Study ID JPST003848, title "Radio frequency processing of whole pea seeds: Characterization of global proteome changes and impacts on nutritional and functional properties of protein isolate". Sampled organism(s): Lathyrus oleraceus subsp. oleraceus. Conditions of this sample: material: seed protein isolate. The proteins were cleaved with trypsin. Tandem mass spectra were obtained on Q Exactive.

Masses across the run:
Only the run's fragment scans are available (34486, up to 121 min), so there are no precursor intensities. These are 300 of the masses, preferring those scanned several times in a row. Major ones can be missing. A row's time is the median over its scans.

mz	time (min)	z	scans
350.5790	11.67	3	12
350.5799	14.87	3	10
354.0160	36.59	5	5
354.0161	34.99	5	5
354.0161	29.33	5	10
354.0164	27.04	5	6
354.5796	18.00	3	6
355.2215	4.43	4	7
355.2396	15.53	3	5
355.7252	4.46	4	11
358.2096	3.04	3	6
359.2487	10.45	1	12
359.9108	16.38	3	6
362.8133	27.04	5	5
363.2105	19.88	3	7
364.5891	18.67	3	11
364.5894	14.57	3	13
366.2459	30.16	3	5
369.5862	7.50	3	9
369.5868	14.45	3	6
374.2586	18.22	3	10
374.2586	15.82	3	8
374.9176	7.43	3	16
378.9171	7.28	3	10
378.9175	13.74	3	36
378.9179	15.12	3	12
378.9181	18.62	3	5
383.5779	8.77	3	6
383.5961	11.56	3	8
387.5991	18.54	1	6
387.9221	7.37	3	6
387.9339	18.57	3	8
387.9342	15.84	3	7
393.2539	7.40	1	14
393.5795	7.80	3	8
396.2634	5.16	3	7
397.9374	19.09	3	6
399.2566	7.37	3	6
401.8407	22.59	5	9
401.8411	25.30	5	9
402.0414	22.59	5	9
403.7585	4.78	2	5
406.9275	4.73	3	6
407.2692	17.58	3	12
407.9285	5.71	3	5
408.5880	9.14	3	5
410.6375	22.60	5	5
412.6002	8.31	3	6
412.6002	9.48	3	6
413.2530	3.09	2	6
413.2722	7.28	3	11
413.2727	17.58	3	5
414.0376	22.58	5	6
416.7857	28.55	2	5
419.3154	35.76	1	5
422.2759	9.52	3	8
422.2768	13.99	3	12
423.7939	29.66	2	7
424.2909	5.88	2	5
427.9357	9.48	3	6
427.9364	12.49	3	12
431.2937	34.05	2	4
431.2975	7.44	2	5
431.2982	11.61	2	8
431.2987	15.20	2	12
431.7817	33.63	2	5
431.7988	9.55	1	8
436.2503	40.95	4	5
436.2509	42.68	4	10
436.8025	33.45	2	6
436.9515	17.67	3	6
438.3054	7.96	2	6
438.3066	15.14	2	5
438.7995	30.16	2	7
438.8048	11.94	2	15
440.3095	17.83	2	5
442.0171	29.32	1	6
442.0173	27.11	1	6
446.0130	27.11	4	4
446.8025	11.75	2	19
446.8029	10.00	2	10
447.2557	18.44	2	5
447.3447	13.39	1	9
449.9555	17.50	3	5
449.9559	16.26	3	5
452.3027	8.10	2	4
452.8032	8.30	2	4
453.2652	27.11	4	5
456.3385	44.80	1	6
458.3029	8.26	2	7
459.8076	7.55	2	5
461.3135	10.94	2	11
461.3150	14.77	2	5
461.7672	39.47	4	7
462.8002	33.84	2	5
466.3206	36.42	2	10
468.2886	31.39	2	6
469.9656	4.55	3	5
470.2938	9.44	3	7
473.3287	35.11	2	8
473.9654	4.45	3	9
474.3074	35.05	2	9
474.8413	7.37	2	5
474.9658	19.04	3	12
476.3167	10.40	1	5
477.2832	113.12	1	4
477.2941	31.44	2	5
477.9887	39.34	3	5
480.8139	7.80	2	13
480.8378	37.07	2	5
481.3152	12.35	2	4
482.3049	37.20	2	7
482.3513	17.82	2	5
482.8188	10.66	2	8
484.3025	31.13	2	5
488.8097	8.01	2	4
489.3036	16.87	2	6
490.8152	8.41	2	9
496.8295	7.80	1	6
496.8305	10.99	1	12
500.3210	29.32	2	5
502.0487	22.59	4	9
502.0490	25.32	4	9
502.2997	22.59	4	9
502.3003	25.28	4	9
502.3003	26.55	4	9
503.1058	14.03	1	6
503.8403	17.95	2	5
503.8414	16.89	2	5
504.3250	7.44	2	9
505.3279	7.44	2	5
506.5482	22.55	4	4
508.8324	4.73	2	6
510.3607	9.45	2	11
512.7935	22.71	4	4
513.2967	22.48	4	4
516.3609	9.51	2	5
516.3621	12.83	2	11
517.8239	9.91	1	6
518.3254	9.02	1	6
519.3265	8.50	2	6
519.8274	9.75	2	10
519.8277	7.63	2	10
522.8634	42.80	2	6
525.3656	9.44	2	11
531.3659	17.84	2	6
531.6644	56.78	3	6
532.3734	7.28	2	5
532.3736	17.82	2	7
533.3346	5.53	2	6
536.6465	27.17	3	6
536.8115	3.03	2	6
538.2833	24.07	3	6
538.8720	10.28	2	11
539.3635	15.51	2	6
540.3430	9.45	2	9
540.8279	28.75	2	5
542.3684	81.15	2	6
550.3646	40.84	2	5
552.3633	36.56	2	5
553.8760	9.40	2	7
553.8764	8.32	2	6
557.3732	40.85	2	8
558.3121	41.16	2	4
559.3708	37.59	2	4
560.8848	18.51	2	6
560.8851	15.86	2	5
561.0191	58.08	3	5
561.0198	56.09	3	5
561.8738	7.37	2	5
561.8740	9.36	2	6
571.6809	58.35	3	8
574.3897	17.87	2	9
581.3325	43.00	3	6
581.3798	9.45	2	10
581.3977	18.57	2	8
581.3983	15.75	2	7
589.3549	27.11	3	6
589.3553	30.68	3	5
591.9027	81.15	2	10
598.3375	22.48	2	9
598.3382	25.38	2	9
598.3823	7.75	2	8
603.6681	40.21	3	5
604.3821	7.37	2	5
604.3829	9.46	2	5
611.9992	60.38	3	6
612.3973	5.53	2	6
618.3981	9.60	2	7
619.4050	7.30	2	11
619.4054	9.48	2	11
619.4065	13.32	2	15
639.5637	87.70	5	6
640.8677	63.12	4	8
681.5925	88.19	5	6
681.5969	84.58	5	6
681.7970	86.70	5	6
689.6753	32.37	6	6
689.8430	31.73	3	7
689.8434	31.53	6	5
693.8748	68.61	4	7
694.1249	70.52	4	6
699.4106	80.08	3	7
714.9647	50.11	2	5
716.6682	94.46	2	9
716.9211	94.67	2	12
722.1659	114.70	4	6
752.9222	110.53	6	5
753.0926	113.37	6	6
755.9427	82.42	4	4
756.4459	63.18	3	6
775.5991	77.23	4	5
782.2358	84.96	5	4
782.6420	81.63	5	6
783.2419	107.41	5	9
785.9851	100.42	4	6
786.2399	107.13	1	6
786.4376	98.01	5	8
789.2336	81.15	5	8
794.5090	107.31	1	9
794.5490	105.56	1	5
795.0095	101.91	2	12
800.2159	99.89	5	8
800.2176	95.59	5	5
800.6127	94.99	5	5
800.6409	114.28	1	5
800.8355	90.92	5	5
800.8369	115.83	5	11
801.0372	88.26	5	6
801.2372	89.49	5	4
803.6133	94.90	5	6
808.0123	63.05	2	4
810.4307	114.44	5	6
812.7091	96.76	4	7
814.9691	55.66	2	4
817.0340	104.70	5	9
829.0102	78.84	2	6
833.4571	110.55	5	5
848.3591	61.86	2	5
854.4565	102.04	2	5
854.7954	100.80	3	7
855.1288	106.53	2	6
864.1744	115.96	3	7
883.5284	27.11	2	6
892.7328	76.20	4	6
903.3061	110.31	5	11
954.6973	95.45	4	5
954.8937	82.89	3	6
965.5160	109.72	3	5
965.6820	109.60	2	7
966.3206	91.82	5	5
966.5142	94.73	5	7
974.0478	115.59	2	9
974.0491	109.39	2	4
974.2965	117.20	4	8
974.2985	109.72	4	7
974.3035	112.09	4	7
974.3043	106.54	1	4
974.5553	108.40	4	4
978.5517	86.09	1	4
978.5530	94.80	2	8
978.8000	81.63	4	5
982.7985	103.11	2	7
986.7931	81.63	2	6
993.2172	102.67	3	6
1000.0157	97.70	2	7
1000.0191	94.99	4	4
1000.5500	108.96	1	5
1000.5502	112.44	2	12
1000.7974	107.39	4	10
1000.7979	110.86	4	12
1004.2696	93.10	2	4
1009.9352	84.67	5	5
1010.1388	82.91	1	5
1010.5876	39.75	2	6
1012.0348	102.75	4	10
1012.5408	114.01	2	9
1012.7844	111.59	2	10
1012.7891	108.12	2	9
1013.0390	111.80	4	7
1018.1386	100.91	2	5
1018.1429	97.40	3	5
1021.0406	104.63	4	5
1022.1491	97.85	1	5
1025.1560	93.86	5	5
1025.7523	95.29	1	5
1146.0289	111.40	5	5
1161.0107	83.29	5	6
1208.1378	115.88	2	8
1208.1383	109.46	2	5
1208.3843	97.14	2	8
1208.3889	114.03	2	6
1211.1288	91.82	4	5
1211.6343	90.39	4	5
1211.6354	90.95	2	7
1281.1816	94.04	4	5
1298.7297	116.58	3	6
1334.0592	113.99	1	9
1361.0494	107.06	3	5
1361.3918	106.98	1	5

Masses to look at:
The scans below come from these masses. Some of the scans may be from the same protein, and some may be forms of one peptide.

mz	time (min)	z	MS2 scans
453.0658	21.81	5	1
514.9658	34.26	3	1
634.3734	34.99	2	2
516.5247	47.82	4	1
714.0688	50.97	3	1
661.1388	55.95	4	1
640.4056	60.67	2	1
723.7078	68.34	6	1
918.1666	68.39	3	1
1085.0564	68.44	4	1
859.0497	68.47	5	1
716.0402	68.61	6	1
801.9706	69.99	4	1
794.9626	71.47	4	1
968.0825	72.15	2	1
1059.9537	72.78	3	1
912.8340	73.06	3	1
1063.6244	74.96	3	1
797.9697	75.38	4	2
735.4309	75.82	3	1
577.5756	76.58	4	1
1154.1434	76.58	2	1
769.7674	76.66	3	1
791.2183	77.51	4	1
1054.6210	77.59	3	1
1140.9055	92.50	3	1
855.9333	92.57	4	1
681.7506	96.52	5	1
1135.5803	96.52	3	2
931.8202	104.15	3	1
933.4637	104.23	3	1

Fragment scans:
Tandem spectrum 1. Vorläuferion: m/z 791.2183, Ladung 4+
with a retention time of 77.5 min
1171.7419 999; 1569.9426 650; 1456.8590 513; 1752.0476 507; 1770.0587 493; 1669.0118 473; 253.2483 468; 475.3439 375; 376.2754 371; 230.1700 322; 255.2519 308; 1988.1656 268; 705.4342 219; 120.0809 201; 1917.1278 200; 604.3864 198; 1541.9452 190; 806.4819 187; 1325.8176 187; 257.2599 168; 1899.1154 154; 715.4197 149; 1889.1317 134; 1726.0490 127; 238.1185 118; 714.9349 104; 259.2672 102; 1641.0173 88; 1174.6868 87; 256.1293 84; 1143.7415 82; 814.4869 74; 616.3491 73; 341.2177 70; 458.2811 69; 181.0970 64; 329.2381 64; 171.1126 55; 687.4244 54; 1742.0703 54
Labelled peaks: 376.2754 y1 | 475.3439 y2 | 604.3864 y3 | 705.4342 y4 | 806.4819 y5 | 1174.6868 y9 | 329.2381 b1 | 458.2811 b2 | 616.3491 b4 | 715.4197 b5 | 814.4869 b6 | 1171.7419 b7 | 1325.8176 b9 | 1456.8590 b10 | 1569.9426 b11 | 1669.0118 b12 | 1770.0587 b13 | 1917.1278 b14 | 1988.1656 b15 | 687.4244 y4-H2O | 1752.0476 b13-H2O | 1899.1154 b14-H2O | 1541.9452 a11 | 1641.0173 a12 | 1742.0703 a13 | 1889.1317 a14 | 171.1126 int GL | 238.1185 int PTG-H2O | 256.1293 int PTG | 120.0809 imm F | 230.1700 tag ion
Rank 1: (tmt)-VETGVVK(tmt)PGMLVTFAPTGLTTEVK(tmt) - very high

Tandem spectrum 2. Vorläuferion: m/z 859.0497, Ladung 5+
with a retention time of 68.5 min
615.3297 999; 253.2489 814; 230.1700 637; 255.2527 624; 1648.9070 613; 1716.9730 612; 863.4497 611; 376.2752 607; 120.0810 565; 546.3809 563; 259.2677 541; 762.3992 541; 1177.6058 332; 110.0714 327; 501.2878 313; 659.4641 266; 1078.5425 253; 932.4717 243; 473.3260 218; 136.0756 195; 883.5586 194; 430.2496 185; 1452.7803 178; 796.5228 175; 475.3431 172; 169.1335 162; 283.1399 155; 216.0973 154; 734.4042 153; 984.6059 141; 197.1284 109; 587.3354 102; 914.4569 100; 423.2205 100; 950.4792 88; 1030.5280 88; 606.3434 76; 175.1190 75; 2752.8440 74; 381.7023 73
Labelled peaks: 376.2752 y1 | 475.3431 y2 | 546.3809 y3 | 659.4641 y4 | 796.5228 y5 | 883.5586 y6 | 984.6059 y7 | 1452.7803 y11 | 1648.9070 y13 | 430.2496 b2 | 501.2878 b3 | 615.3297 b4 | 762.3992 b5 | 863.4497 b6 | 950.4792 b7 | 1078.5425 b8 | 1177.6058 b9 | 932.4717 b7-H2O | 587.3354 a4 | 734.4042 a5 | 169.1335 int PV-CO | 197.1284 int PV | 216.0973 int SQ | 283.1399 int PGQ | 110.0714 imm H | 120.0810 imm F | 136.0756 imm Y | 230.1700 tag ion
Rank 1: [+229.1629]-EAANFTSQVIIMNHPGQIGNGYAPVLDCHTSHIAVK[+229.1629] - high

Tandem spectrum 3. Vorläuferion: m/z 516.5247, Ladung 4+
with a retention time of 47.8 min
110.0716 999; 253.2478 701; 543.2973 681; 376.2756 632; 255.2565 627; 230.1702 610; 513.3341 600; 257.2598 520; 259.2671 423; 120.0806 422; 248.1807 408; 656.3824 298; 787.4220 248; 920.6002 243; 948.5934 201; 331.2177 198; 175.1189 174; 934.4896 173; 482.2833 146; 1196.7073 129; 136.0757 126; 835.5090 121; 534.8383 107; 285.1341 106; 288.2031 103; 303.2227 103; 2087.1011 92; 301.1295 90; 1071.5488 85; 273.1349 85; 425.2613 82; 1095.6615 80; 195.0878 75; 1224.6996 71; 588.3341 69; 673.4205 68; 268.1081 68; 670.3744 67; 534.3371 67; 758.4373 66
Labelled peaks: 376.2756 y1 | 513.3341 y2 | 758.4373 y5 | 331.2177 b1 | 543.2973 b3 | 656.3824 b4 | 787.4220 b5 | 934.4896 b6 | 1071.5488 b7 | 303.2227 a1 | 273.1349 int HY-CO | 285.1341 int FH | 301.1295 int HY | 110.0716 imm H | 120.0806 imm F | 136.0757 imm Y | 230.1702 tag ion
Rank 1: (tmt)-TPDLMFHYASSAHK(tmt) - very high

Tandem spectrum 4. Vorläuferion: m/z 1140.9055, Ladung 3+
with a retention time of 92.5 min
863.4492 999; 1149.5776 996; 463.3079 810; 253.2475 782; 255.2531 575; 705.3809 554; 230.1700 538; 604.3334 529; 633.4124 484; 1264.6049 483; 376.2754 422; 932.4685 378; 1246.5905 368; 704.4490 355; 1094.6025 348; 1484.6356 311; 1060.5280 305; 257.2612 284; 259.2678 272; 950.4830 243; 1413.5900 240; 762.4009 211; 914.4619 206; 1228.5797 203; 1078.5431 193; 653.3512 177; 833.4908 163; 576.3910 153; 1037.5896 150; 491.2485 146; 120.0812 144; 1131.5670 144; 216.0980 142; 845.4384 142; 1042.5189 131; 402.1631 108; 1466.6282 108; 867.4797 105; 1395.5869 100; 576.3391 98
Labelled peaks: 376.2754 y1 | 463.3079 y2 | 576.3910 y3 | 633.4124 y4 | 704.4490 y5 | 833.4908 y6 | 1037.5896 y8 | 1094.6025 y9 | 491.2485 b2 | 604.3334 b3 | 705.3809 b4 | 762.4009 b5 | 863.4492 b6 | 950.4830 b7 | 1078.5431 b8 | 1149.5776 b9 | 1264.6049 b10 | 1413.5900 b11 | 1484.6356 b12 | 845.4384 b6-H2O | 932.4685 b7-H2O | 1060.5280 b8-H2O | 1131.5670 b9-H2O | 1246.5905 b10-H2O | 1395.5869 b11-H2O | 1466.6282 b12-H2O | 576.3391 a3 | 216.0980 int SQ | 402.1631 int SQAD | 120.0812 imm F | 230.1700 tag ion
Rank 1: [+229.1629]-NM[+15.9949]ITGTSQADC[+45.9877]AVLIIDSTTGGFEAGISK[+229.1629] - high

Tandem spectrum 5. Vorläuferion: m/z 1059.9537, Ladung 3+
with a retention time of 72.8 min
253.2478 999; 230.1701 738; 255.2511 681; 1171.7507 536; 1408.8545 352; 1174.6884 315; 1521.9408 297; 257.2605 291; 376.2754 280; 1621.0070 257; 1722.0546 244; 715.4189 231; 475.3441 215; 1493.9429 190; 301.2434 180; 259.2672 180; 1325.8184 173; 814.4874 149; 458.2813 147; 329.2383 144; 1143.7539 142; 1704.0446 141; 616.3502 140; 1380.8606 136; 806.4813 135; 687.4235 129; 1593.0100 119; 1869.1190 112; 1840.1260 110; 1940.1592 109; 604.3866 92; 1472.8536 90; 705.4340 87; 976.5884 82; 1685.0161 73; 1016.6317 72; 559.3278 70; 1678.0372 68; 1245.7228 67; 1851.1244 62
Against scan 1, the neutral mass is about 16.00 Da heavier. Shared peaks include that scan's b7, b9, y1, y2, y3, y4, y5 and y9. Moved by the same mass: that scan's b10 to 1472.8536, b12 to 1685.0161.
Labelled peaks: 376.2754 y1 | 475.3441 y2 | 604.3866 y3 | 705.4340 y4 | 806.4813 y5 | 976.5884 y7 | 1174.6884 y9 | 1245.7228 y10 | 329.2383 b1 | 458.2813 b2 | 559.3278 b3 | 616.3502 b4 | 715.4189 b5 | 814.4874 b6 | 1171.7507 b7 | 1325.8184 b9 | 1472.8536 b10 | 1685.0161 b12 | 687.4235 y4-H2O | 1408.8545 b10-CH4SO | 1521.9408 b11-CH4SO | 1621.0070 b12-CH4SO | 1722.0546 b13-CH4SO | 1869.1190 b14-CH4SO | 1940.1592 b15-CH4SO | 301.2434 a1 | 1143.7539 a7 | 230.1701 tag ion
Rank 1: (tmt)-VETGVVK(tmt)PGM(ox)LVTFAPTGLTTEVK(tmt) - very high

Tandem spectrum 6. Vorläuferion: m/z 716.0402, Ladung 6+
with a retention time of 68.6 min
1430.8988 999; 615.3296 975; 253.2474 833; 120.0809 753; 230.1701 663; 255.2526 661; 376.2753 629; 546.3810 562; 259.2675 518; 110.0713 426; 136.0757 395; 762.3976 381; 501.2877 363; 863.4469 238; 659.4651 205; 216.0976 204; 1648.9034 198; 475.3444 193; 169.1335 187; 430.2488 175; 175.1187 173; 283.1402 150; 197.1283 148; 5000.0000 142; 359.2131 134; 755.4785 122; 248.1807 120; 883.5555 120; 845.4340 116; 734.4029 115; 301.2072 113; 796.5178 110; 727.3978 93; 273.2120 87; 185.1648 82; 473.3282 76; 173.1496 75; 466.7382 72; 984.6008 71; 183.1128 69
The same neutral mass as scan 2, in a different charge state and at about the same time. The peaks in common include that scan's y1, y2, y3, y4, y5, y6, y7 and y13.
Labelled peaks: 376.2753 y1 | 475.3444 y2 | 546.3810 y3 | 659.4651 y4 | 796.5178 y5 | 883.5555 y6 | 984.6008 y7 | 1648.9034 y13 | 359.2131 b1 | 430.2488 b2 | 501.2877 b3 | 615.3296 b4 | 762.3976 b5 | 863.4469 b6 | 845.4340 b6-H2O | 734.4029 a5 | 169.1335 int PV-CO | 197.1283 int PV | 216.0976 int SQ | 283.1402 int PGQ | 110.0713 imm H | 120.0809 imm F | 136.0757 imm Y | 230.1701 tag ion
Rank 1: [+229.1629]-EAANFTSQVIIMNHPGQIGNGYAPVLDCHTSHIAVK[+229.1629] - high

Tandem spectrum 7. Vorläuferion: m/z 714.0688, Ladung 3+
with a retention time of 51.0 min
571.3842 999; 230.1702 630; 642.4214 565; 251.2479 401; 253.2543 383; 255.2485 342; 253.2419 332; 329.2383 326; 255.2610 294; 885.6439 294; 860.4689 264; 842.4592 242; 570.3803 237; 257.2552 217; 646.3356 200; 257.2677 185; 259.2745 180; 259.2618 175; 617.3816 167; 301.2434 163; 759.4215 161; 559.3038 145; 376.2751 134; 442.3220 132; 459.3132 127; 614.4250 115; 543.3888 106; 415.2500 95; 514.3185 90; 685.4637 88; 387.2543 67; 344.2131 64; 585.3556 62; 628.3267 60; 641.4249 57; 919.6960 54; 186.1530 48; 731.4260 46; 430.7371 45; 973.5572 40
Labelled peaks: 376.2751 y1 | 559.3038 b3 | 646.3356 b4 | 759.4215 b5 | 860.4689 b6 | 973.5572 b7 | 459.3132 y2-H2O | 617.3816 y4-CH4SO | 628.3267 b4-H2O | 842.4592 b6-H2O | 731.4260 a5 | 230.1702 tag ion
Rank 1: (tmt)-TNNSLTIIDSGIGM(ox)TK(tmt) isolated at M+1 - high

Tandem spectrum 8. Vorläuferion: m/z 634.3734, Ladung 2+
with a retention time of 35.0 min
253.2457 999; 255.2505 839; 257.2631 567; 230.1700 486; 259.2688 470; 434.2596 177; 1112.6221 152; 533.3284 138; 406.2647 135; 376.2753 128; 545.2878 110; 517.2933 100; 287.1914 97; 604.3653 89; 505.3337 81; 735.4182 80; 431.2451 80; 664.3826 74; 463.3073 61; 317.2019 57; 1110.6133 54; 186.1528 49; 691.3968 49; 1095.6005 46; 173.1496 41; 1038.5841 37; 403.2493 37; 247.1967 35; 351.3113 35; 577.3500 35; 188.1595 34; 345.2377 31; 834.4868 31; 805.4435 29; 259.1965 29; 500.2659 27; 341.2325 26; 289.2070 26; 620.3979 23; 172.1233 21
Labelled peaks: 376.2753 y1 | 463.3073 y2 | 577.3500 y3 | 664.3826 y4 | 735.4182 y5 | 834.4868 y6 | 287.1914 b1 | 434.2596 b2 | 533.3284 b3 | 604.3653 b4 | 691.3968 b5 | 805.4435 b6 | 259.1965 a1 | 406.2647 a2 | 505.3337 a3 | 230.1700 tag ion
Rank 1: (tmt)-GFVASNSK(tmt) - very high

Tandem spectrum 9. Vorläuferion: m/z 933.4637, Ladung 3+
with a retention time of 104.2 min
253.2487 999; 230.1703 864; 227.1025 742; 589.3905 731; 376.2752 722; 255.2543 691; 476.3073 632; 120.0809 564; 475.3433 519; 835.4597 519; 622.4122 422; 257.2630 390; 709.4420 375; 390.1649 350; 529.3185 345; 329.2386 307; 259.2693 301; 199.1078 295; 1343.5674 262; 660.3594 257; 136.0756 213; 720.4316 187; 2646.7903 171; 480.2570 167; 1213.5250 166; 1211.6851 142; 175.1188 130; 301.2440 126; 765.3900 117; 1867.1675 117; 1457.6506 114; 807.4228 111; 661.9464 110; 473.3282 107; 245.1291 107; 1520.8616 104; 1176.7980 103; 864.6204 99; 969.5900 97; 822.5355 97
Labelled peaks: 376.2752 y1 | 475.3433 y2 | 622.4122 y3 | 709.4420 y4 | 822.5355 y5 | 1211.6851 y8 | 329.2386 b1 | 476.3073 b2 | 589.3905 b3 | 720.4316 b4 | 835.4597 b5 | 1213.5250 b8 | 301.2440 a1 | 199.1078 int PE-CO | 227.1025 int PE | 390.1649 int PEY | 120.0809 imm F | 136.0756 imm Y | 230.1703 tag ion
Rank 1: [+229.1629]-VFIMDNC[+45.9877]DELMPEYLSFVK[+229.1629] isolated at M+1 - high

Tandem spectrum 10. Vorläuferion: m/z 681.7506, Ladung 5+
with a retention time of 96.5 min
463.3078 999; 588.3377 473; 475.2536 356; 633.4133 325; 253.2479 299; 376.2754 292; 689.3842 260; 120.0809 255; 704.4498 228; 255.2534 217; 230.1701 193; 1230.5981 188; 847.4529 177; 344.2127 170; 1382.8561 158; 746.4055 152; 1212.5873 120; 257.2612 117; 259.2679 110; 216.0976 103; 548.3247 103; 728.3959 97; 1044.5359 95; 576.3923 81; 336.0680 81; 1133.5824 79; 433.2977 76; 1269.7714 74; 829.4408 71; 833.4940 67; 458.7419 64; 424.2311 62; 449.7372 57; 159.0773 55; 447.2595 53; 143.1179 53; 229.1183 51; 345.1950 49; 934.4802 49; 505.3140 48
Compared with scan 4, this peptide measures about 15.98 Da lighter. The peaks in common include scan 4's y1, y2, y3, y4, y5 and y6. Shifted by that mass: that scan's b5 to 746.4055, b6 to 847.4529, b9 to 1133.5824.
Labelled peaks: 376.2754 y1 | 463.3078 y2 | 576.3923 y3 | 633.4133 y4 | 704.4498 y5 | 833.4940 y6 | 344.2127 b1 | 475.2536 b2 | 588.3377 b3 | 689.3842 b4 | 746.4055 b5 | 847.4529 b6 | 934.4802 b7 | 1133.5824 b9 | 728.3959 b5-H2O | 829.4408 b6-H2O | 1044.5359 b8-H2O | 1230.5981 b10-H2O | 447.2595 a2 | 159.0773 int TG | 216.0976 int SQ | 229.1183 int ID | 336.0680 int ADC[+45.9877] | 120.0809 imm F | 230.1701 tag ion
Rank 1: [+229.1629]-NMITGTSQADC[+45.9877]AVLIIDSTTGGFEAGISK[+229.1629] - high

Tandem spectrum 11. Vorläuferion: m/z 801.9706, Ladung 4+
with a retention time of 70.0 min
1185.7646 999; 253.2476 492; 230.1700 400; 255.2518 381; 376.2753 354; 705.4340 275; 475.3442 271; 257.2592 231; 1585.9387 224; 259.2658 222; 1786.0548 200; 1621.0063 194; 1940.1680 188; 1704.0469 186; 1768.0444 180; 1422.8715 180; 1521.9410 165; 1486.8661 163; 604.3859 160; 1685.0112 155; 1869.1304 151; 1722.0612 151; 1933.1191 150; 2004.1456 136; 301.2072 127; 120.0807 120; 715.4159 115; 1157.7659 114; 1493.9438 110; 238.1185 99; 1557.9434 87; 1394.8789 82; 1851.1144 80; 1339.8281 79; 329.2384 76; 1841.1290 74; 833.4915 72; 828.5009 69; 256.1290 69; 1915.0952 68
Labelled peaks: 376.2753 y1 | 475.3442 y2 | 604.3859 y3 | 705.4340 y4 | 833.4915 y5 | 329.2384 b1 | 715.4159 b5 | 828.5009 b6 | 1185.7646 b7 | 1339.8281 b9 | 1486.8661 b10 | 1585.9387 b11 | 1685.0112 b12 | 1786.0548 b13 | 1933.1191 b14 | 2004.1456 b15 | 1422.8715 b10-CH4SO | 1521.9410 b11-CH4SO | 1621.0063 b12-CH4SO | 1722.0612 b13-CH4SO | 1768.0444 b13-H2O | 1869.1304 b14-CH4SO | 1915.0952 b14-H2O | 1940.1680 b15-CH4SO | 1157.7659 a7 | 1557.9434 a11 | 238.1185 int PTG-H2O | 256.1290 int PTG | 120.0807 imm F | 230.1700 tag ion
Rank 1: (tmt)-VETGVIK(tmt)PGM(ox)VVTFAPTGLQTEVK(tmt) - very high

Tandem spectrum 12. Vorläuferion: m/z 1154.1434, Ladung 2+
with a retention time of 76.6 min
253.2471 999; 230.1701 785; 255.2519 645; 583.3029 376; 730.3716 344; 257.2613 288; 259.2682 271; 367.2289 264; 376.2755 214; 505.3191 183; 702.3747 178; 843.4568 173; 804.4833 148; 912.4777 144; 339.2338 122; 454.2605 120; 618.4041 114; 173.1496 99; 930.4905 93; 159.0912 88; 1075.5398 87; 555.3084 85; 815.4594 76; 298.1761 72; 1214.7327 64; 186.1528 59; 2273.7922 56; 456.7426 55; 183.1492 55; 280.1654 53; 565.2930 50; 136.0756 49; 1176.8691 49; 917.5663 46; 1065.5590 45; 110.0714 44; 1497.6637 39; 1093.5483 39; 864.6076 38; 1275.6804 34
Labelled peaks: 376.2755 y1 | 505.3191 y2 | 618.4041 y3 | 804.4833 y4 | 917.5663 y5 | 1214.7327 y8 | 367.2289 b1 | 454.2605 b2 | 583.3029 b3 | 730.3716 b4 | 843.4568 b5 | 930.4905 b6 | 1093.5483 b7 | 565.2930 b3-H2O | 912.4777 b6-H2O | 1075.5398 b7-H2O | 339.2338 a1 | 555.3084 a3 | 702.3747 a4 | 815.4594 a5 | 1065.5590 a7 | 280.1654 int PIS-H2O | 298.1761 int PIS | 110.0714 imm H | 136.0756 imm Y | 159.0912 imm W | 230.1701 tag ion
Rank 1: (tmt)-HSEFISYPISLWIEK(tmt) - very high

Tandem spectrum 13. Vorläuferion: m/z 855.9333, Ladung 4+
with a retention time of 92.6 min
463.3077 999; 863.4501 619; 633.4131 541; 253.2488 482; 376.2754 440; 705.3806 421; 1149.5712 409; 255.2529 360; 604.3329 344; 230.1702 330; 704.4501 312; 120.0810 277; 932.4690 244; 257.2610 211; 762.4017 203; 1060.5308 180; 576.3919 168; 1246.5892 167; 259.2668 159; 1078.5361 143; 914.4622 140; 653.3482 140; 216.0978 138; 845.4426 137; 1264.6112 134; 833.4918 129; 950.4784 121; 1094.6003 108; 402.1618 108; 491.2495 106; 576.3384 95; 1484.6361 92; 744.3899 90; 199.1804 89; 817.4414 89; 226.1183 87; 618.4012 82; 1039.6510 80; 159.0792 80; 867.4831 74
The same neutral mass as scan 4, at another charge and at about the same time. Recurring here: scan 4's b12, y1, y2, y3, y4, y5, y6 and y9.
Labelled peaks: 376.2754 y1 | 463.3077 y2 | 576.3919 y3 | 633.4131 y4 | 704.4501 y5 | 833.4918 y6 | 1094.6003 y9 | 491.2495 b2 | 604.3329 b3 | 705.3806 b4 | 762.4017 b5 | 863.4501 b6 | 950.4784 b7 | 1078.5361 b8 | 1149.5712 b9 | 1264.6112 b10 | 1484.6361 b12 | 744.3899 b5-H2O | 845.4426 b6-H2O | 932.4690 b7-H2O | 1060.5308 b8-H2O | 1246.5892 b10-H2O | 576.3384 a3 | 216.0978 int SQ | 402.1618 int SQAD | 120.0810 imm F | 230.1702 tag ion
Rank 1: [+229.1629]-NM[+15.9949]ITGTSQADC[+45.9877]AVLIIDSTTGGFEAGISK[+229.1629] - high

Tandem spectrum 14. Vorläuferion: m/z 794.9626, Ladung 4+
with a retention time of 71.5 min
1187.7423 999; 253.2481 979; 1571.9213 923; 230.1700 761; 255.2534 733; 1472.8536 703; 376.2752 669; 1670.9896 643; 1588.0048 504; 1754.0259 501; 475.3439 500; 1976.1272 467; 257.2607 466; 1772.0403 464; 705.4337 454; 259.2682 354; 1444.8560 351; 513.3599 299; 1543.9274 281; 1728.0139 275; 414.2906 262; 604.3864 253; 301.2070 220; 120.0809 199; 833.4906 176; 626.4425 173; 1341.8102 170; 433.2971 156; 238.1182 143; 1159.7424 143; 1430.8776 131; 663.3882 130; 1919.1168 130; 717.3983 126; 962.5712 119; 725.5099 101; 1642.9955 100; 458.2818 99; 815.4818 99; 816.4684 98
Labelled peaks: 376.2752 y1 | 475.3439 y2 | 604.3864 y3 | 705.4337 y4 | 833.4906 y5 | 458.2818 b2 | 717.3983 b5 | 1187.7423 b7 | 1341.8102 b9 | 1472.8536 b10 | 1571.9213 b11 | 1670.9896 b12 | 1772.0403 b13 | 1919.1168 b14 | 1976.1272 b15 | 815.4818 y5-H2O | 816.4684 y5-NH3 | 1754.0259 b13-H2O | 1159.7424 a7 | 1444.8560 a10 | 1543.9274 a11 | 1642.9955 a12 | 120.0809 imm F | 230.1700 tag ion
Rank 1: (tmt)-VETGTIK(tmt)PGMVVTFGPTGLQTEVK(tmt) - very high
Likely also present: (tmt)-AIVIVTVTEGK(tmt) (2+, m/z 794.51): 414.2906 b2 | 433.2971 y2 | 513.3599 b3 | 626.4425 b4 | 663.3882 y4 | 725.5099 b5 | 962.5712 y7

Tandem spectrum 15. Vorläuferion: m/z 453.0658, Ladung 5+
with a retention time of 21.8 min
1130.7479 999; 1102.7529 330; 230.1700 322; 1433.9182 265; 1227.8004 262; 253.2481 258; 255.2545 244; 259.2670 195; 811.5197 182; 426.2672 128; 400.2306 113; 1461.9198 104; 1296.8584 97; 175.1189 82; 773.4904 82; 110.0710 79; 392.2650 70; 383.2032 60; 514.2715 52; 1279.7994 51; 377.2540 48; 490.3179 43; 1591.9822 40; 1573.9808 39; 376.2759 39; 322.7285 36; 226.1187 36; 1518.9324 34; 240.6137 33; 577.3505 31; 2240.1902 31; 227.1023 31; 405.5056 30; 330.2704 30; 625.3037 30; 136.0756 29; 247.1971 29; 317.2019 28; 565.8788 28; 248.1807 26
Labelled peaks: 175.1189 y1 | 400.2306 y3 | 514.2715 y4 | 322.7285 b2^2+ | 773.4904 b3 | 1130.7479 b4 | 565.8788 b4^2+ | 1227.8004 b5 | 1461.9198 b7 | 1518.9324 b8 | 383.2032 y3-NH3 | 625.3037 y5-NH3 | 1102.7529 a4 | 1433.9182 a7 | 226.1187 int PQ | 110.0710 imm H | 230.1700 tag ion
Rank 1: (tmt)-K(tmt)GEK(tmt)PPHGTQNPQR - very high

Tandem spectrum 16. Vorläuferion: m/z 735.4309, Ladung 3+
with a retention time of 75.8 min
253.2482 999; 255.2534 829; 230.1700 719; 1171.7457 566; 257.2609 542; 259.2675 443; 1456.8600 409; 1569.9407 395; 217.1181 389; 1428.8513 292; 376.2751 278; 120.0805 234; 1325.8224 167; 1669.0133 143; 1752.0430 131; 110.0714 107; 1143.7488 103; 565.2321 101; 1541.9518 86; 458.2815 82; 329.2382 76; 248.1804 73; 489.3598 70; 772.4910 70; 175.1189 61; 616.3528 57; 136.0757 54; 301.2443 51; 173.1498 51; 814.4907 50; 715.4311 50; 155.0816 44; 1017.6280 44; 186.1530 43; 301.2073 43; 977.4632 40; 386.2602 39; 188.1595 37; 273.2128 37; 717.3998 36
Against scan 1, the neutral mass is about 957.57 Da lighter. The peaks in common include scan 1's b2, b4, b6, b7, b9, b10, b11 and b12. Moved by the same mass: scan 1's y9 to 217.1181 (y2 here).
Labelled peaks: 217.1181 y2 | 329.2382 b1 | 458.2815 b2 | 616.3528 b4 | 814.4907 b6 | 1171.7457 b7 | 1325.8224 b9 | 1456.8600 b10 | 1569.9407 b11 | 1669.0133 b12 | 1752.0430 b13-H2O | 301.2443 a1 | 1143.7488 a7 | 1541.9518 a11 | 120.0805 imm F | 230.1700 tag ion
Rank 1: (tmt)-VETGVVK(tmt)PGMLVTFAPT - very high

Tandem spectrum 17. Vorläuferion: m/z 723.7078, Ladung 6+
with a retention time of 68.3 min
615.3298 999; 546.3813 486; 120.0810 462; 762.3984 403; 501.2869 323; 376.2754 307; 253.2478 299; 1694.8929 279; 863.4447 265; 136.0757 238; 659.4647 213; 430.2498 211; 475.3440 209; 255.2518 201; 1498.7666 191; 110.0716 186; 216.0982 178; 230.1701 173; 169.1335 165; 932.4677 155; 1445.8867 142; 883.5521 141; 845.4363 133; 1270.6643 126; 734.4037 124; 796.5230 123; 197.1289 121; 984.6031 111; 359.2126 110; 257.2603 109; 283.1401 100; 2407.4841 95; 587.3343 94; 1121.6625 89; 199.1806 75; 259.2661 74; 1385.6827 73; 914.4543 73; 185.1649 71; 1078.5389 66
Against scan 2, the neutral mass is about 45.99 Da heavier. Recurring here: that scan's b8, y1, y2, y3, y4, y5, y6 and y7. Shifted by that mass: scan 2's y11 to 1498.7666, y13 to 1694.8929.
Labelled peaks: 376.2754 y1 | 475.3440 y2 | 546.3813 y3 | 659.4647 y4 | 796.5230 y5 | 883.5521 y6 | 984.6031 y7 | 1121.6625 y8 | 1270.6643 y9 | 1385.6827 y10 | 1498.7666 y11 | 1694.8929 y13 | 359.2126 b1 | 430.2498 b2 | 501.2869 b3 | 615.3298 b4 | 762.3984 b5 | 863.4447 b6 | 1078.5389 b8 | 845.4363 b6-H2O | 932.4677 b7-H2O | 587.3343 a4 | 734.4037 a5 | 169.1335 int PV-CO | 197.1289 int PV | 216.0982 int SQ | 283.1401 int PGQ | 110.0716 imm H | 120.0810 imm F | 136.0757 imm Y | 230.1701 tag ion
Rank 1: [+229.1629]-EAANFTSQVIIMNHPGQIGNGYAPVLDC[+45.9877]HTSHIAVK[+229.1629] - high

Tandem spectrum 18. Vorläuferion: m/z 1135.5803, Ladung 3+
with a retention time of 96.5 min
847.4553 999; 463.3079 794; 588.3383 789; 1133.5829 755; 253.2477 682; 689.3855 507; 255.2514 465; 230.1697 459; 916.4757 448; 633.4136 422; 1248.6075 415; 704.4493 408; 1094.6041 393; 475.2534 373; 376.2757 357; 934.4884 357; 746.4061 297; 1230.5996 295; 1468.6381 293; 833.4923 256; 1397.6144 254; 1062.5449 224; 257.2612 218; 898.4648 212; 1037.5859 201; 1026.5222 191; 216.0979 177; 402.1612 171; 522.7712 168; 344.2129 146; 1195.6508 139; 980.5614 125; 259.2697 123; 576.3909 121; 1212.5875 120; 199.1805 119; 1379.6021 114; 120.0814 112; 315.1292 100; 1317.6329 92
The same neutral mass as scan 10, in a different charge state and at about the same time. The peaks in common include scan 10's b7, b9, y1, y2, y3, y4, y5 and y6.
Labelled peaks: 376.2757 y1 | 463.3079 y2 | 576.3909 y3 | 633.4136 y4 | 704.4493 y5 | 833.4923 y6 | 980.5614 y7 | 1037.5859 y8 | 1094.6041 y9 | 1195.6508 y10 | 344.2129 b1 | 475.2534 b2 | 588.3383 b3 | 689.3855 b4 | 746.4061 b5 | 847.4553 b6 | 934.4884 b7 | 1062.5449 b8 | 1133.5829 b9 | 1248.6075 b10 | 1397.6144 b11 | 1468.6381 b12 | 916.4757 b7-H2O | 1230.5996 b10-H2O | 1379.6021 b11-H2O | 216.0979 int SQ | 315.1292 int QAD | 402.1612 int SQAD | 120.0814 imm F | 230.1697 tag ion
Rank 1: [+229.1629]-NMITGTSQADC[+45.9877]AVLIIDSTTGGFEAGISK[+229.1629] - high

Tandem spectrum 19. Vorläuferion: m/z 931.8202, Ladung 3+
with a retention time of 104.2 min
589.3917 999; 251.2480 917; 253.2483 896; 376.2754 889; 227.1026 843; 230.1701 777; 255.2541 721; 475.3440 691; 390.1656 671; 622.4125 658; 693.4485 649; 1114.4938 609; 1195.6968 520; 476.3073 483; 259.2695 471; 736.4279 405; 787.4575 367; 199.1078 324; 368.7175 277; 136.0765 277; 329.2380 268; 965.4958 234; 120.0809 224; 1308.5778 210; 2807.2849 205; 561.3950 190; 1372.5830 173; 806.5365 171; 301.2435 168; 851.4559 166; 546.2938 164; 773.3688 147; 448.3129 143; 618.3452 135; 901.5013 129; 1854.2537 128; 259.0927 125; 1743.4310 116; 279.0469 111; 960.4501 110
Labelled peaks: 376.2754 y1 | 475.3440 y2 | 622.4125 y3 | 693.4485 y4 | 806.5365 y5 | 1195.6968 y8 | 329.2380 b1 | 476.3073 b2 | 589.3917 b3 | 736.4279 b4 | 851.4559 b5 | 965.4958 b6 | 1114.4938 b7 | 1372.5830 b9 | 787.4575 b5-CH4SO | 901.5013 b6-CH4SO | 1308.5778 b9-CH4SO | 301.2435 a1 | 448.3129 a2 | 561.3950 a3 | 199.1078 int PE-CO | 227.1026 int PE | 259.0927 int EE | 279.0469 int C[+45.9877]E | 390.1656 int PEY | 120.0809 imm F | 136.0765 imm Y | 230.1701 tag ion
Rank 1: [+229.1629]-VFIM[+15.9949]DNC[+45.9877]EELIPEYLAFVK[+229.1629] - high

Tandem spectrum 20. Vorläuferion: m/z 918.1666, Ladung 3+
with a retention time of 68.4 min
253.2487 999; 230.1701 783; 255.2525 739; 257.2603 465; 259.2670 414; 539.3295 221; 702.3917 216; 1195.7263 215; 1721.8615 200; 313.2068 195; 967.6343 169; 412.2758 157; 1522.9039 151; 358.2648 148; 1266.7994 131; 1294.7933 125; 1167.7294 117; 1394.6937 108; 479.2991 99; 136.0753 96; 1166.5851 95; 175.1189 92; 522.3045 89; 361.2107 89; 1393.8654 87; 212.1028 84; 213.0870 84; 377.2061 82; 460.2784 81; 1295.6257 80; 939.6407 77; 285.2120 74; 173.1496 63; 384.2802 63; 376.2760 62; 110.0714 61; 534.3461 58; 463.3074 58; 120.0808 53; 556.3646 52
Labelled peaks: 175.1189 y1 | 539.3295 y5 | 702.3917 y6 | 1166.5851 y10 | 1295.6257 y11 | 1394.6937 y12 | 1721.8615 y15 | 377.2061 b1 | 522.3045 y5-NH3 | 412.2758 b2-CH4SO | 967.6343 b5-CH4SO | 1195.7263 b7-CH4SO | 1294.7933 b8-CH4SO | 1393.8654 b9-CH4SO | 1522.9039 b10-CH4SO | 120.0808 imm F | 136.0753 imm Y | 230.1701 tag ion
Rank 1: (tmt)-M(ox)VPTK(tmt)PMVVETFSEYPPLGR - low; or (tmt)-MVPTK(tmt)PM(ox)VVETFSEYPPLGR - very low

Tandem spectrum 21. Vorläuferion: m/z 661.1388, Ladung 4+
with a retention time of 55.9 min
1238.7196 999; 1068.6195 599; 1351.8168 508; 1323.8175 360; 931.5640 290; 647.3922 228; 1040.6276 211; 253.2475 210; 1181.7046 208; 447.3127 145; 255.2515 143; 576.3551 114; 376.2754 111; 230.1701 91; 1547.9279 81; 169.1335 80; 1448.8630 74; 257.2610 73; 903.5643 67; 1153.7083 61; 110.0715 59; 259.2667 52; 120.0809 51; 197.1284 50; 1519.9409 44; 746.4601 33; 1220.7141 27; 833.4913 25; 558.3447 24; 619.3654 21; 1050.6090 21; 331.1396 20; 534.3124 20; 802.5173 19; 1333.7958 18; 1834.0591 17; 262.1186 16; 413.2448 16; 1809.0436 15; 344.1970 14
Labelled peaks: 376.2754 y1 | 447.3127 y2 | 576.3551 y3 | 647.3922 y4 | 746.4601 y5 | 833.4913 y6 | 802.5173 b4 | 931.5640 b5 | 1068.6195 b6 | 1181.7046 b7 | 1238.7196 b8 | 1351.8168 b9 | 1448.8630 b10 | 1547.9279 b11 | 1809.0436 b13 | 558.3447 y3-H2O | 1050.6090 b6-H2O | 1220.7141 b8-H2O | 1333.7958 b9-H2O | 903.5643 a5 | 1040.6276 a6 | 1153.7083 a7 | 1323.8175 a9 | 1519.9409 a11 | 169.1335 int PV-CO | 197.1284 int PV | 262.1186 int FN | 344.1970 int PVF | 110.0715 imm H | 120.0809 imm F | 230.1701 tag ion
Rank 1: (tmt)-K(tmt)GGTEHLGLPVFNSVAEAK(tmt) - very high

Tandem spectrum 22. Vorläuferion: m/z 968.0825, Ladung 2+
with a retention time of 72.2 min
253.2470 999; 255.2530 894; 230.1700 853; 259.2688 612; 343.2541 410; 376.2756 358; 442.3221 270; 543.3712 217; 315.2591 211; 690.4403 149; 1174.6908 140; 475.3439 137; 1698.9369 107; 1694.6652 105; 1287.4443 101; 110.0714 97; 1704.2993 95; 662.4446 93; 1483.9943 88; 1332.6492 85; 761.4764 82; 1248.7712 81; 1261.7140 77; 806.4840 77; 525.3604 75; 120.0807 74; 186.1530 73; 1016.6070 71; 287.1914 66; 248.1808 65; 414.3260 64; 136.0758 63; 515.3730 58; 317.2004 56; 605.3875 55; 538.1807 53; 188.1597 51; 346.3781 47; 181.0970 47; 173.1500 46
Against scan 1, this peptide measures about 1226.69 Da lighter. The peaks in common include scan 1's y1, y2, y5 and y9. Shifted by that mass: that scan's b11 to 343.2541 (b1 here), b12 to 442.3221 (b2 here), b13 to 543.3712 (b3 here), b14 to 690.4403 (b4 here), b15 to 761.4764 (b5 here).
Labelled peaks: 376.2756 y1 | 475.3439 y2 | 806.4840 y5 | 1174.6908 y9 | 343.2541 b1 | 442.3221 b2 | 543.3712 b3 | 690.4403 b4 | 761.4764 b5 | 1016.6070 b8 | 525.3604 b3-H2O | 315.2591 a1 | 414.3260 a2 | 515.3730 a3 | 662.4446 a4 | 120.0807 imm F | 230.1700 tag ion
Rank 1: (tmt)-LVTFAPTGLTTEVK(tmt) - very high

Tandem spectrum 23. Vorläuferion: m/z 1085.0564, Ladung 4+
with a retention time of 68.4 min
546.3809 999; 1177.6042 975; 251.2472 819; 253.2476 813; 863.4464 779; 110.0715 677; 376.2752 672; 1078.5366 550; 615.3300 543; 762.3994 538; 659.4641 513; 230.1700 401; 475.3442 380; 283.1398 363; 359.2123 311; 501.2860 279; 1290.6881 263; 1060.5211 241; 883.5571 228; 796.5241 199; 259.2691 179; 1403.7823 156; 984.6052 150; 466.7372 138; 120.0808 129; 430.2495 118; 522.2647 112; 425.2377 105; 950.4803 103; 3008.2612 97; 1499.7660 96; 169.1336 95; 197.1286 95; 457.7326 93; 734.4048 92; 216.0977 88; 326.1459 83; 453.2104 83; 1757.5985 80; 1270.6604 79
The same neutral mass as scan 17, at another charge and at about the same time. Recurring here: scan 17's y1, y2, y3, y4, y5, y6, y7 and y9.
Labelled peaks: 376.2752 y1 | 475.3442 y2 | 546.3809 y3 | 659.4641 y4 | 796.5241 y5 | 883.5571 y6 | 984.6052 y7 | 1270.6604 y9 | 359.2123 b1 | 430.2495 b2 | 501.2860 b3 | 615.3300 b4 | 762.3994 b5 | 863.4464 b6 | 950.4803 b7 | 1078.5366 b8 | 1177.6042 b9 | 1290.6881 b10 | 1403.7823 b11 | 1060.5211 b8-H2O | 734.4048 a5 | 169.1336 int PV-CO | 197.1286 int PV | 216.0977 int SQ | 283.1398 int PGQ | 326.1459 int HTS | 425.2377 int PVLD | 110.0715 imm H | 120.0808 imm F | 230.1700 tag ion
Rank 1: [+229.1629]-EAANFTSQVIIMNHPGQIGNGYAPVLDC[+45.9877]HTSHIAVK[+229.1629] - high

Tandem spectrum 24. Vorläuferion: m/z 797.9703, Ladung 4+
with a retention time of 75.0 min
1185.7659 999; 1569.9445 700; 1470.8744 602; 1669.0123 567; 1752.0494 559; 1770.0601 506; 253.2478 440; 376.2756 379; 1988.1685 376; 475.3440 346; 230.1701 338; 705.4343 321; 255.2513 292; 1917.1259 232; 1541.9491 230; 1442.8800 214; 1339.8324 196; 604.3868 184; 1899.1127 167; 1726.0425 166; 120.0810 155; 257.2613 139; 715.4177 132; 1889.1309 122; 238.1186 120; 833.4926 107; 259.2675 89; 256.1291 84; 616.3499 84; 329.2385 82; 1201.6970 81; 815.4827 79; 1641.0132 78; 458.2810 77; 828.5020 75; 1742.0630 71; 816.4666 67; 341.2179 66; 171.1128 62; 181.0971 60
Relative to scan 11, the neutral mass is about 16.00 Da lighter. Recurring here: scan 11's b6, b7, b9, y1, y2, y3, y4 and y5. Shifted by that mass: that scan's b10 to 1470.8744, b11 to 1569.9445, b12 to 1669.0123, b13 to 1770.0601, b14 to 1917.1259.
Labelled peaks: 376.2756 y1 | 475.3440 y2 | 604.3868 y3 | 705.4343 y4 | 833.4926 y5 | 1201.6970 y9 | 329.2385 b1 | 458.2810 b2 | 616.3499 b4 | 715.4177 b5 | 828.5020 b6 | 1185.7659 b7 | 1339.8324 b9 | 1470.8744 b10 | 1569.9445 b11 | 1669.0123 b12 | 1770.0601 b13 | 1917.1259 b14 | 1988.1685 b15 | 815.4827 y5-H2O | 816.4666 y5-NH3 | 1752.0494 b13-H2O | 1899.1127 b14-H2O | 1442.8800 a10 | 1541.9491 a11 | 1641.0132 a12 | 1742.0630 a13 | 1889.1309 a14 | 171.1128 int GL | 238.1186 int PTG-H2O | 256.1291 int PTG | 120.0810 imm F | 230.1701 tag ion
Rank 1: (tmt)-VETGVIK(tmt)PGMVVTFAPTGLQTEVK(tmt) - very high

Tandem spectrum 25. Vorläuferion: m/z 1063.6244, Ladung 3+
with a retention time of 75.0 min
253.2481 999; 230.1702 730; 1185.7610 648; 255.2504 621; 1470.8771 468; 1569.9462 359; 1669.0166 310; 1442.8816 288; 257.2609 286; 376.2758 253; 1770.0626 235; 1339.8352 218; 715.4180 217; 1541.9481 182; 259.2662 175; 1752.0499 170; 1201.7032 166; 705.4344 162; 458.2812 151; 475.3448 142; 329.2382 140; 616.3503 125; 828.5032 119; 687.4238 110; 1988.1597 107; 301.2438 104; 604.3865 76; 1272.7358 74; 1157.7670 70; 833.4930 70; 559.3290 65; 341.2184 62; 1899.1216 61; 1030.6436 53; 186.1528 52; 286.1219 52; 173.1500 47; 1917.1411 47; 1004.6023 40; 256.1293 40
Same neutral mass as scan 24, in a different charge state and at about the same time. Recurring here: that scan's b14, b15, y1, y2, y3, y4, y5 and y9.
Labelled peaks: 376.2758 y1 | 475.3448 y2 | 604.3865 y3 | 705.4344 y4 | 833.4930 y5 | 1201.7032 y9 | 1272.7358 y10 | 329.2382 b1 | 458.2812 b2 | 559.3290 b3 | 616.3503 b4 | 715.4180 b5 | 828.5032 b6 | 1185.7610 b7 | 1339.8352 b9 | 1470.8771 b10 | 1569.9462 b11 | 1669.0166 b12 | 1770.0626 b13 | 1917.1411 b14 | 1988.1597 b15 | 687.4238 y4-H2O | 1752.0499 b13-H2O | 1899.1216 b14-H2O | 301.2438 a1 | 1157.7670 a7 | 1442.8816 a10 | 1541.9481 a11 | 256.1293 int PTG | 286.1219 int PGM | 230.1702 tag ion
Rank 1: (tmt)-VETGVIK(tmt)PGMVVTFAPTGLQTEVK(tmt) - very high

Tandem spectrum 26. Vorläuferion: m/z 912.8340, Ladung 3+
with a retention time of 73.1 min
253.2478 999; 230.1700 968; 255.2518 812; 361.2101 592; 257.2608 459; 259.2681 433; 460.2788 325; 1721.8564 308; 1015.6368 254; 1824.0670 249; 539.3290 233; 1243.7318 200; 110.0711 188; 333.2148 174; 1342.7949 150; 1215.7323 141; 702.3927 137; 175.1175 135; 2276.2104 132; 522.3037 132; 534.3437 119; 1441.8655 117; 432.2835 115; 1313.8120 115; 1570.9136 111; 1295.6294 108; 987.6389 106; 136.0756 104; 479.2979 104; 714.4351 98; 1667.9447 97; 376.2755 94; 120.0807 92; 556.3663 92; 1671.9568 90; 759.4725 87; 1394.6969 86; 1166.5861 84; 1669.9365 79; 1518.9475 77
Labelled peaks: 175.1175 y1 | 539.3290 y5 | 702.3927 y6 | 1166.5861 y10 | 1295.6294 y11 | 1394.6969 y12 | 1721.8564 y15 | 361.2101 b1 | 460.2788 b2 | 1015.6368 b5 | 1243.7318 b7 | 1342.7949 b8 | 1441.8655 b9 | 1570.9136 b10 | 1671.9568 b11 | 522.3037 y5-NH3 | 333.2148 a1 | 432.2835 a2 | 987.6389 a5 | 1215.7323 a7 | 556.3663 int PTK(tmt) | 120.0807 imm F | 136.0756 imm Y | 230.1700 tag ion
Rank 1: (tmt)-MVPTK(tmt)PMVVETFSEYPPLGR - very high

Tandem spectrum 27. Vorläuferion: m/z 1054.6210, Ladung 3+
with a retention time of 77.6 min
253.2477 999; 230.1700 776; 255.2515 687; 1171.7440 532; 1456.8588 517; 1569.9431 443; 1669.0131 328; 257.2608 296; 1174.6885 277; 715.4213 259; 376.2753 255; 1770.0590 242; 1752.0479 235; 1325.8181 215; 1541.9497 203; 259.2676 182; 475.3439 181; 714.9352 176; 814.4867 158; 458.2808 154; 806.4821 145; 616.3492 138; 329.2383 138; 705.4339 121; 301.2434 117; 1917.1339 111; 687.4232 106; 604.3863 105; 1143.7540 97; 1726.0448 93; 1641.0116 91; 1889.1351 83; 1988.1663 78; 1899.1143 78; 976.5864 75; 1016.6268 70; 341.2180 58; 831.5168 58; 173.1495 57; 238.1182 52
Same neutral mass as scan 1, in a different charge state and at about the same time. Recurring here: scan 1's b14, b15, y1, y2, y3, y4, y5 and y9.
Labelled peaks: 376.2753 y1 | 475.3439 y2 | 604.3863 y3 | 705.4339 y4 | 806.4821 y5 | 976.5864 y7 | 1174.6885 y9 | 329.2383 b1 | 458.2808 b2 | 616.3492 b4 | 715.4213 b5 | 814.4867 b6 | 1171.7440 b7 | 1325.8181 b9 | 1456.8588 b10 | 1569.9431 b11 | 1669.0131 b12 | 1770.0590 b13 | 1917.1339 b14 | 1988.1663 b15 | 687.4232 y4-H2O | 1752.0479 b13-H2O | 1899.1143 b14-H2O | 301.2434 a1 | 1143.7540 a7 | 1541.9497 a11 | 1641.0116 a12 | 1889.1351 a14 | 230.1700 tag ion
Rank 1: (tmt)-VETGVVK(tmt)PGMLVTFAPTGLTTEVK(tmt) - very high

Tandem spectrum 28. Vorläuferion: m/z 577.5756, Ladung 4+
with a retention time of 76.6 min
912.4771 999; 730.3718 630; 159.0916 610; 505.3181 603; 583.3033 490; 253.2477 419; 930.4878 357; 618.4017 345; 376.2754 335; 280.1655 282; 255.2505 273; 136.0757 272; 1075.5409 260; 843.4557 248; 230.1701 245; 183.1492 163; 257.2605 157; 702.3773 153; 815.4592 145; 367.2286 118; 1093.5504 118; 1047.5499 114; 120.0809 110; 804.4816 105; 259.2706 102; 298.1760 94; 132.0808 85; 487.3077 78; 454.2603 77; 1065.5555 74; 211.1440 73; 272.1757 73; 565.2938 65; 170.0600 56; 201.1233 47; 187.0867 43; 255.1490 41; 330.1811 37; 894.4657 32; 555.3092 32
Same neutral mass as scan 12, at another charge and at about the same time. The peaks in common include that scan's b4, b5, b6, b7, y1, y2, y3 and y4.
Labelled peaks: 376.2754 y1 | 505.3181 y2 | 618.4017 y3 | 804.4816 y4 | 367.2286 b1 | 454.2603 b2 | 583.3033 b3 | 730.3718 b4 | 843.4557 b5 | 930.4878 b6 | 1093.5504 b7 | 487.3077 y2-H2O | 565.2938 b3-H2O | 912.4771 b6-H2O | 1075.5409 b7-H2O | 555.3092 a3 | 702.3773 a4 | 815.4592 a5 | 1065.5555 a7 | 183.1492 int PI-CO | 201.1233 int IS | 211.1440 int PI | 280.1655 int PIS-H2O | 298.1760 int PIS | 120.0809 imm F | 136.0757 imm Y | 159.0916 imm W | 230.1701 tag ion
Rank 1: (tmt)-HSEFISYPISLWIEK(tmt) - very high

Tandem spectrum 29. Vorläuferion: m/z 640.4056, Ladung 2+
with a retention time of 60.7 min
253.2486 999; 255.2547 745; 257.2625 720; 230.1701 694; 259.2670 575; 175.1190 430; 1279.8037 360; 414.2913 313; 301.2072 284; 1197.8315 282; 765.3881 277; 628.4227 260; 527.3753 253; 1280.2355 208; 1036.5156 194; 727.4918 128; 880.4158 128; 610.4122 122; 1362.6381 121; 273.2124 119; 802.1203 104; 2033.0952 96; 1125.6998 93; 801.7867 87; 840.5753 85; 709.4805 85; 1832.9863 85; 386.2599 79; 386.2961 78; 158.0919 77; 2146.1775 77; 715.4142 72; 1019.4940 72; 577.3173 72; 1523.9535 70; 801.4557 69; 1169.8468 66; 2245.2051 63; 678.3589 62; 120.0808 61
Labelled peaks: 577.3173 b3 | 1279.8037 p | 120.0808 imm F | 230.1701 tag ion
Rank 1: (tmt)-FAELITK(tmt) - very low; or (tmt)-FAELLTK(tmt) - very low; or (tmt)-AK(tmt)VVTM(ox)R isolated at M+1 - very low
Likely also present: (tmt)-AILTVLK(tmt)PNDRNSFNIER (4+, m/z 640.37): 175.1190 y1 | 414.2913 b2 | 527.3753 b3 | 628.4227 b4 | 678.3589 y5 | 727.4918 b5 | 765.3881 y6 | 840.5753 b6 | 1197.8315 b7 | 1523.9535 b10

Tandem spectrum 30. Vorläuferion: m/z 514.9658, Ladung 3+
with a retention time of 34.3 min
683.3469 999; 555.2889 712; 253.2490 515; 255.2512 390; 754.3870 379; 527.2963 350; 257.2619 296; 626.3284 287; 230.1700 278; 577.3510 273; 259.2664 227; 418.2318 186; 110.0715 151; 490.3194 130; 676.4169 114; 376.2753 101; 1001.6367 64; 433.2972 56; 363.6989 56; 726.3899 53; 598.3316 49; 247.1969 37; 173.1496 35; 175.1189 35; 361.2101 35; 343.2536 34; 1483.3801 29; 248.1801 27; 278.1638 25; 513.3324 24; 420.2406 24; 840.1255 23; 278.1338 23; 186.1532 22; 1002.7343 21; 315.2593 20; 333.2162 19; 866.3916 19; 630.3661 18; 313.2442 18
Labelled peaks: 376.2753 y1 | 433.2972 y2 | 490.3194 y3 | 577.3510 y4 | 676.4169 y5 | 361.2101 b1 | 418.2318 b2 | 555.2889 b3 | 626.3284 b4 | 683.3469 b5 | 754.3870 b6 | 333.2162 a1 | 598.3316 a4 | 726.3899 a6 | 110.0715 imm H | 230.1700 tag ion
Rank 1: (tmt)-MGHAGAIVSGGK(tmt) - very high

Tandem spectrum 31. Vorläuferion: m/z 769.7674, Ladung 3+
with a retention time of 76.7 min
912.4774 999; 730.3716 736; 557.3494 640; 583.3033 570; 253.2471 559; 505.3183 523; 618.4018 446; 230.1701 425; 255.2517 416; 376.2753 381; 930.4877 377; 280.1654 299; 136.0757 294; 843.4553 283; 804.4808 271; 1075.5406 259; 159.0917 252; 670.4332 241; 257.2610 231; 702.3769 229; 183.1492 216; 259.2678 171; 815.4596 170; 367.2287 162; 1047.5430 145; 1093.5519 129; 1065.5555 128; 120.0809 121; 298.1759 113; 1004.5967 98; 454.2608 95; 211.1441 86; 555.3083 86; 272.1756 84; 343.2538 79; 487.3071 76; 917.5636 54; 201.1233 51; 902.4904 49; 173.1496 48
The same neutral mass as scan 28, at another charge and at about the same time. Recurring here: that scan's b4, b5, b6, b7, y1, y2, y3 and y4.
Labelled peaks: 376.2753 y1 | 505.3183 y2 | 618.4018 y3 | 804.4808 y4 | 917.5636 y5 | 1004.5967 y6 | 367.2287 b1 | 454.2608 b2 | 583.3033 b3 | 730.3716 b4 | 843.4553 b5 | 930.4877 b6 | 1093.5519 b7 | 487.3071 y2-H2O | 912.4774 b6-H2O | 1075.5406 b7-H2O | 555.3083 a3 | 702.3769 a4 | 815.4596 a5 | 902.4904 a6 | 1065.5555 a7 | 183.1492 int PI-CO | 201.1233 int IS | 211.1441 int PI | 280.1654 int PIS-H2O | 298.1759 int PIS | 120.0809 imm F | 136.0757 imm Y | 159.0917 imm W | 230.1701 tag ion
Rank 1: (tmt)-HSEFISYPISLWIEK(tmt) - very high

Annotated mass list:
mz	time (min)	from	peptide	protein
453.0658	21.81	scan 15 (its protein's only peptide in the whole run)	(tmt)-K(tmt)GEK(tmt)PPHGTQNPQR	NADH dehydrogenase [ubiquinone] flavoprotein 2, mitochondrial (A0A9D5ANX6) (rests on one peptide)
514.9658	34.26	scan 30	(tmt)-MGHAGAIVSGGK(tmt)	Succinate--CoA ligase [ADP-forming] subunit alpha, mitochondrial (A0A9D5BK66)
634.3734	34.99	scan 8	(tmt)-GFVASNSK(tmt)	Elongation factor 1-alpha (A0A9D5BGT4)
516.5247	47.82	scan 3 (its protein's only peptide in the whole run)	(tmt)-TPDLMFHYASSAHK(tmt)	phosphoribosylaminoimidazole carboxylase (A0A9D4W8V5) (rests on one peptide)
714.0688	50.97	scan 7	(tmt)-TNNSLTIIDSGIGM(ox)TK(tmt) isolated at M+1	Histidine kinase/HSP90-like ATPase domain-containing protein (A0A9D5AIS4)
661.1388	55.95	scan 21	(tmt)-K(tmt)GGTEHLGLPVFNSVAEAK(tmt)	Succinate--CoA ligase [ADP-forming] subunit alpha, mitochondrial (A0A9D5BK66)
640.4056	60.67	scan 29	(tmt)-FAELITK(tmt) (only a guess)	Elongation factor 1-alpha (A0A9D5BGT4), if the peptide is right
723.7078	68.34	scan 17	[+229.1629]-EAANFTSQVIIMNHPGQIGNGYAPVLDC[+45.9877]HTSHIAVK[+229.1629]	Elongation factor 1-alpha (A0A9D5BGT4)
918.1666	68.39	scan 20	(tmt)-M(ox)VPTK(tmt)PMVVETFSEYPPLGR (site uncertain)	a variant or close relative of Elongation factor 1-alpha (A0A9D5BGT4)
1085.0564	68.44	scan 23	[+229.1629]-EAANFTSQVIIMNHPGQIGNGYAPVLDC[+45.9877]HTSHIAVK[+229.1629]	Elongation factor 1-alpha (A0A9D5BGT4)
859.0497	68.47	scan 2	[+229.1629]-EAANFTSQVIIMNHPGQIGNGYAPVLDCHTSHIAVK[+229.1629]	Elongation factor 1-alpha (A0A9D5BGT4)
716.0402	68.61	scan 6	[+229.1629]-EAANFTSQVIIMNHPGQIGNGYAPVLDCHTSHIAVK[+229.1629]	Elongation factor 1-alpha (A0A9D5BGT4)
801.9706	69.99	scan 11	(tmt)-VETGVIK(tmt)PGM(ox)VVTFAPTGLQTEVK(tmt)	a variant or close relative of Elongation factor 1-alpha (A0A9D5BGT4)
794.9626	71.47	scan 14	(tmt)-VETGTIK(tmt)PGMVVTFGPTGLQTEVK(tmt)	a variant or close relative of Elongation factor 1-alpha (A0A9D5BGT4)
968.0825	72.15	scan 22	(tmt)-LVTFAPTGLTTEVK(tmt)	Elongation factor 1-alpha (A0A9D5BGT4)
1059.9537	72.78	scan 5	(tmt)-VETGVVK(tmt)PGM(ox)LVTFAPTGLTTEVK(tmt)	Elongation factor 1-alpha (A0A9D5BGT4)
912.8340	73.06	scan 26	(tmt)-MVPTK(tmt)PMVVETFSEYPPLGR	a variant or close relative of Elongation factor 1-alpha (A0A9D5BGT4)
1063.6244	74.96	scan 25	(tmt)-VETGVIK(tmt)PGMVVTFAPTGLQTEVK(tmt)	a variant or close relative of Elongation factor 1-alpha (A0A9D5BGT4)
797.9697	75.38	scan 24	(tmt)-VETGVIK(tmt)PGMVVTFAPTGLQTEVK(tmt)	a variant or close relative of Elongation factor 1-alpha (A0A9D5BGT4)
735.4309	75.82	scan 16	(tmt)-VETGVVK(tmt)PGMLVTFAPT	Elongation factor 1-alpha (A0A9D5BGT4)
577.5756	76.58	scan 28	(tmt)-HSEFISYPISLWIEK(tmt)	Histidine kinase/HSP90-like ATPase domain-containing protein (A0A9D5AIS4)
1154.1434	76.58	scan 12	(tmt)-HSEFISYPISLWIEK(tmt)	Histidine kinase/HSP90-like ATPase domain-containing protein (A0A9D5AIS4)
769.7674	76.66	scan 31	(tmt)-HSEFISYPISLWIEK(tmt)	Histidine kinase/HSP90-like ATPase domain-containing protein (A0A9D5AIS4)
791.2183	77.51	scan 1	(tmt)-VETGVVK(tmt)PGMLVTFAPTGLTTEVK(tmt)	Elongation factor 1-alpha (A0A9D5BGT4)
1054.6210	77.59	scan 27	(tmt)-VETGVVK(tmt)PGMLVTFAPTGLTTEVK(tmt)	Elongation factor 1-alpha (A0A9D5BGT4)
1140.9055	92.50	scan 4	[+229.1629]-NM[+15.9949]ITGTSQADC[+45.9877]AVLIIDSTTGGFEAGISK[+229.1629]	Elongation factor 1-alpha (A0A9D5BGT4)
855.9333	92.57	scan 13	[+229.1629]-NM[+15.9949]ITGTSQADC[+45.9877]AVLIIDSTTGGFEAGISK[+229.1629]	Elongation factor 1-alpha (A0A9D5BGT4)
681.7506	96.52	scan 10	[+229.1629]-NMITGTSQADC[+45.9877]AVLIIDSTTGGFEAGISK[+229.1629]	Elongation factor 1-alpha (A0A9D5BGT4)
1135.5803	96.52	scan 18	[+229.1629]-NMITGTSQADC[+45.9877]AVLIIDSTTGGFEAGISK[+229.1629]	Elongation factor 1-alpha (A0A9D5BGT4)
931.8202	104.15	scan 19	[+229.1629]-VFIM[+15.9949]DNC[+45.9877]EELIPEYLAFVK[+229.1629]	Histidine kinase/HSP90-like ATPase domain-containing protein (A0A9D5AIS4)
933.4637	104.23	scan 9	[+229.1629]-VFIMDNC[+45.9877]DELMPEYLSFVK[+229.1629] isolated at M+1	a variant or close relative of Histidine kinase/HSP90-like ATPase domain-containing protein (A0A9D5AIS4)

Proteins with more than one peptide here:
- Scans 1, 2, 4, 5, 6, 8, 10, 11, 13, 14, 16, 17, 18, 20, 22, 23, 24, 25, 26 and 27: 9 peptides of Elongation factor 1-alpha (KIW84_012118, A0A9D5BGT4) or of its close relatives. Scan 29 may belong here too.
- Scans 7, 9, 12, 19, 28 and 31: 4 peptides of Histidine kinase/HSP90-like ATPase domain-containing protein (KIW84_054678, A0A9D5AIS4) or of its close relatives.
- Scans 21 and 30: 2 peptides of Succinate--CoA ligase [ADP-forming] subunit alpha, mitochondrial (KIW84_013383, A0A9D5BK66). These scans cover residues 72-90 and 276-287 of its 326 residues.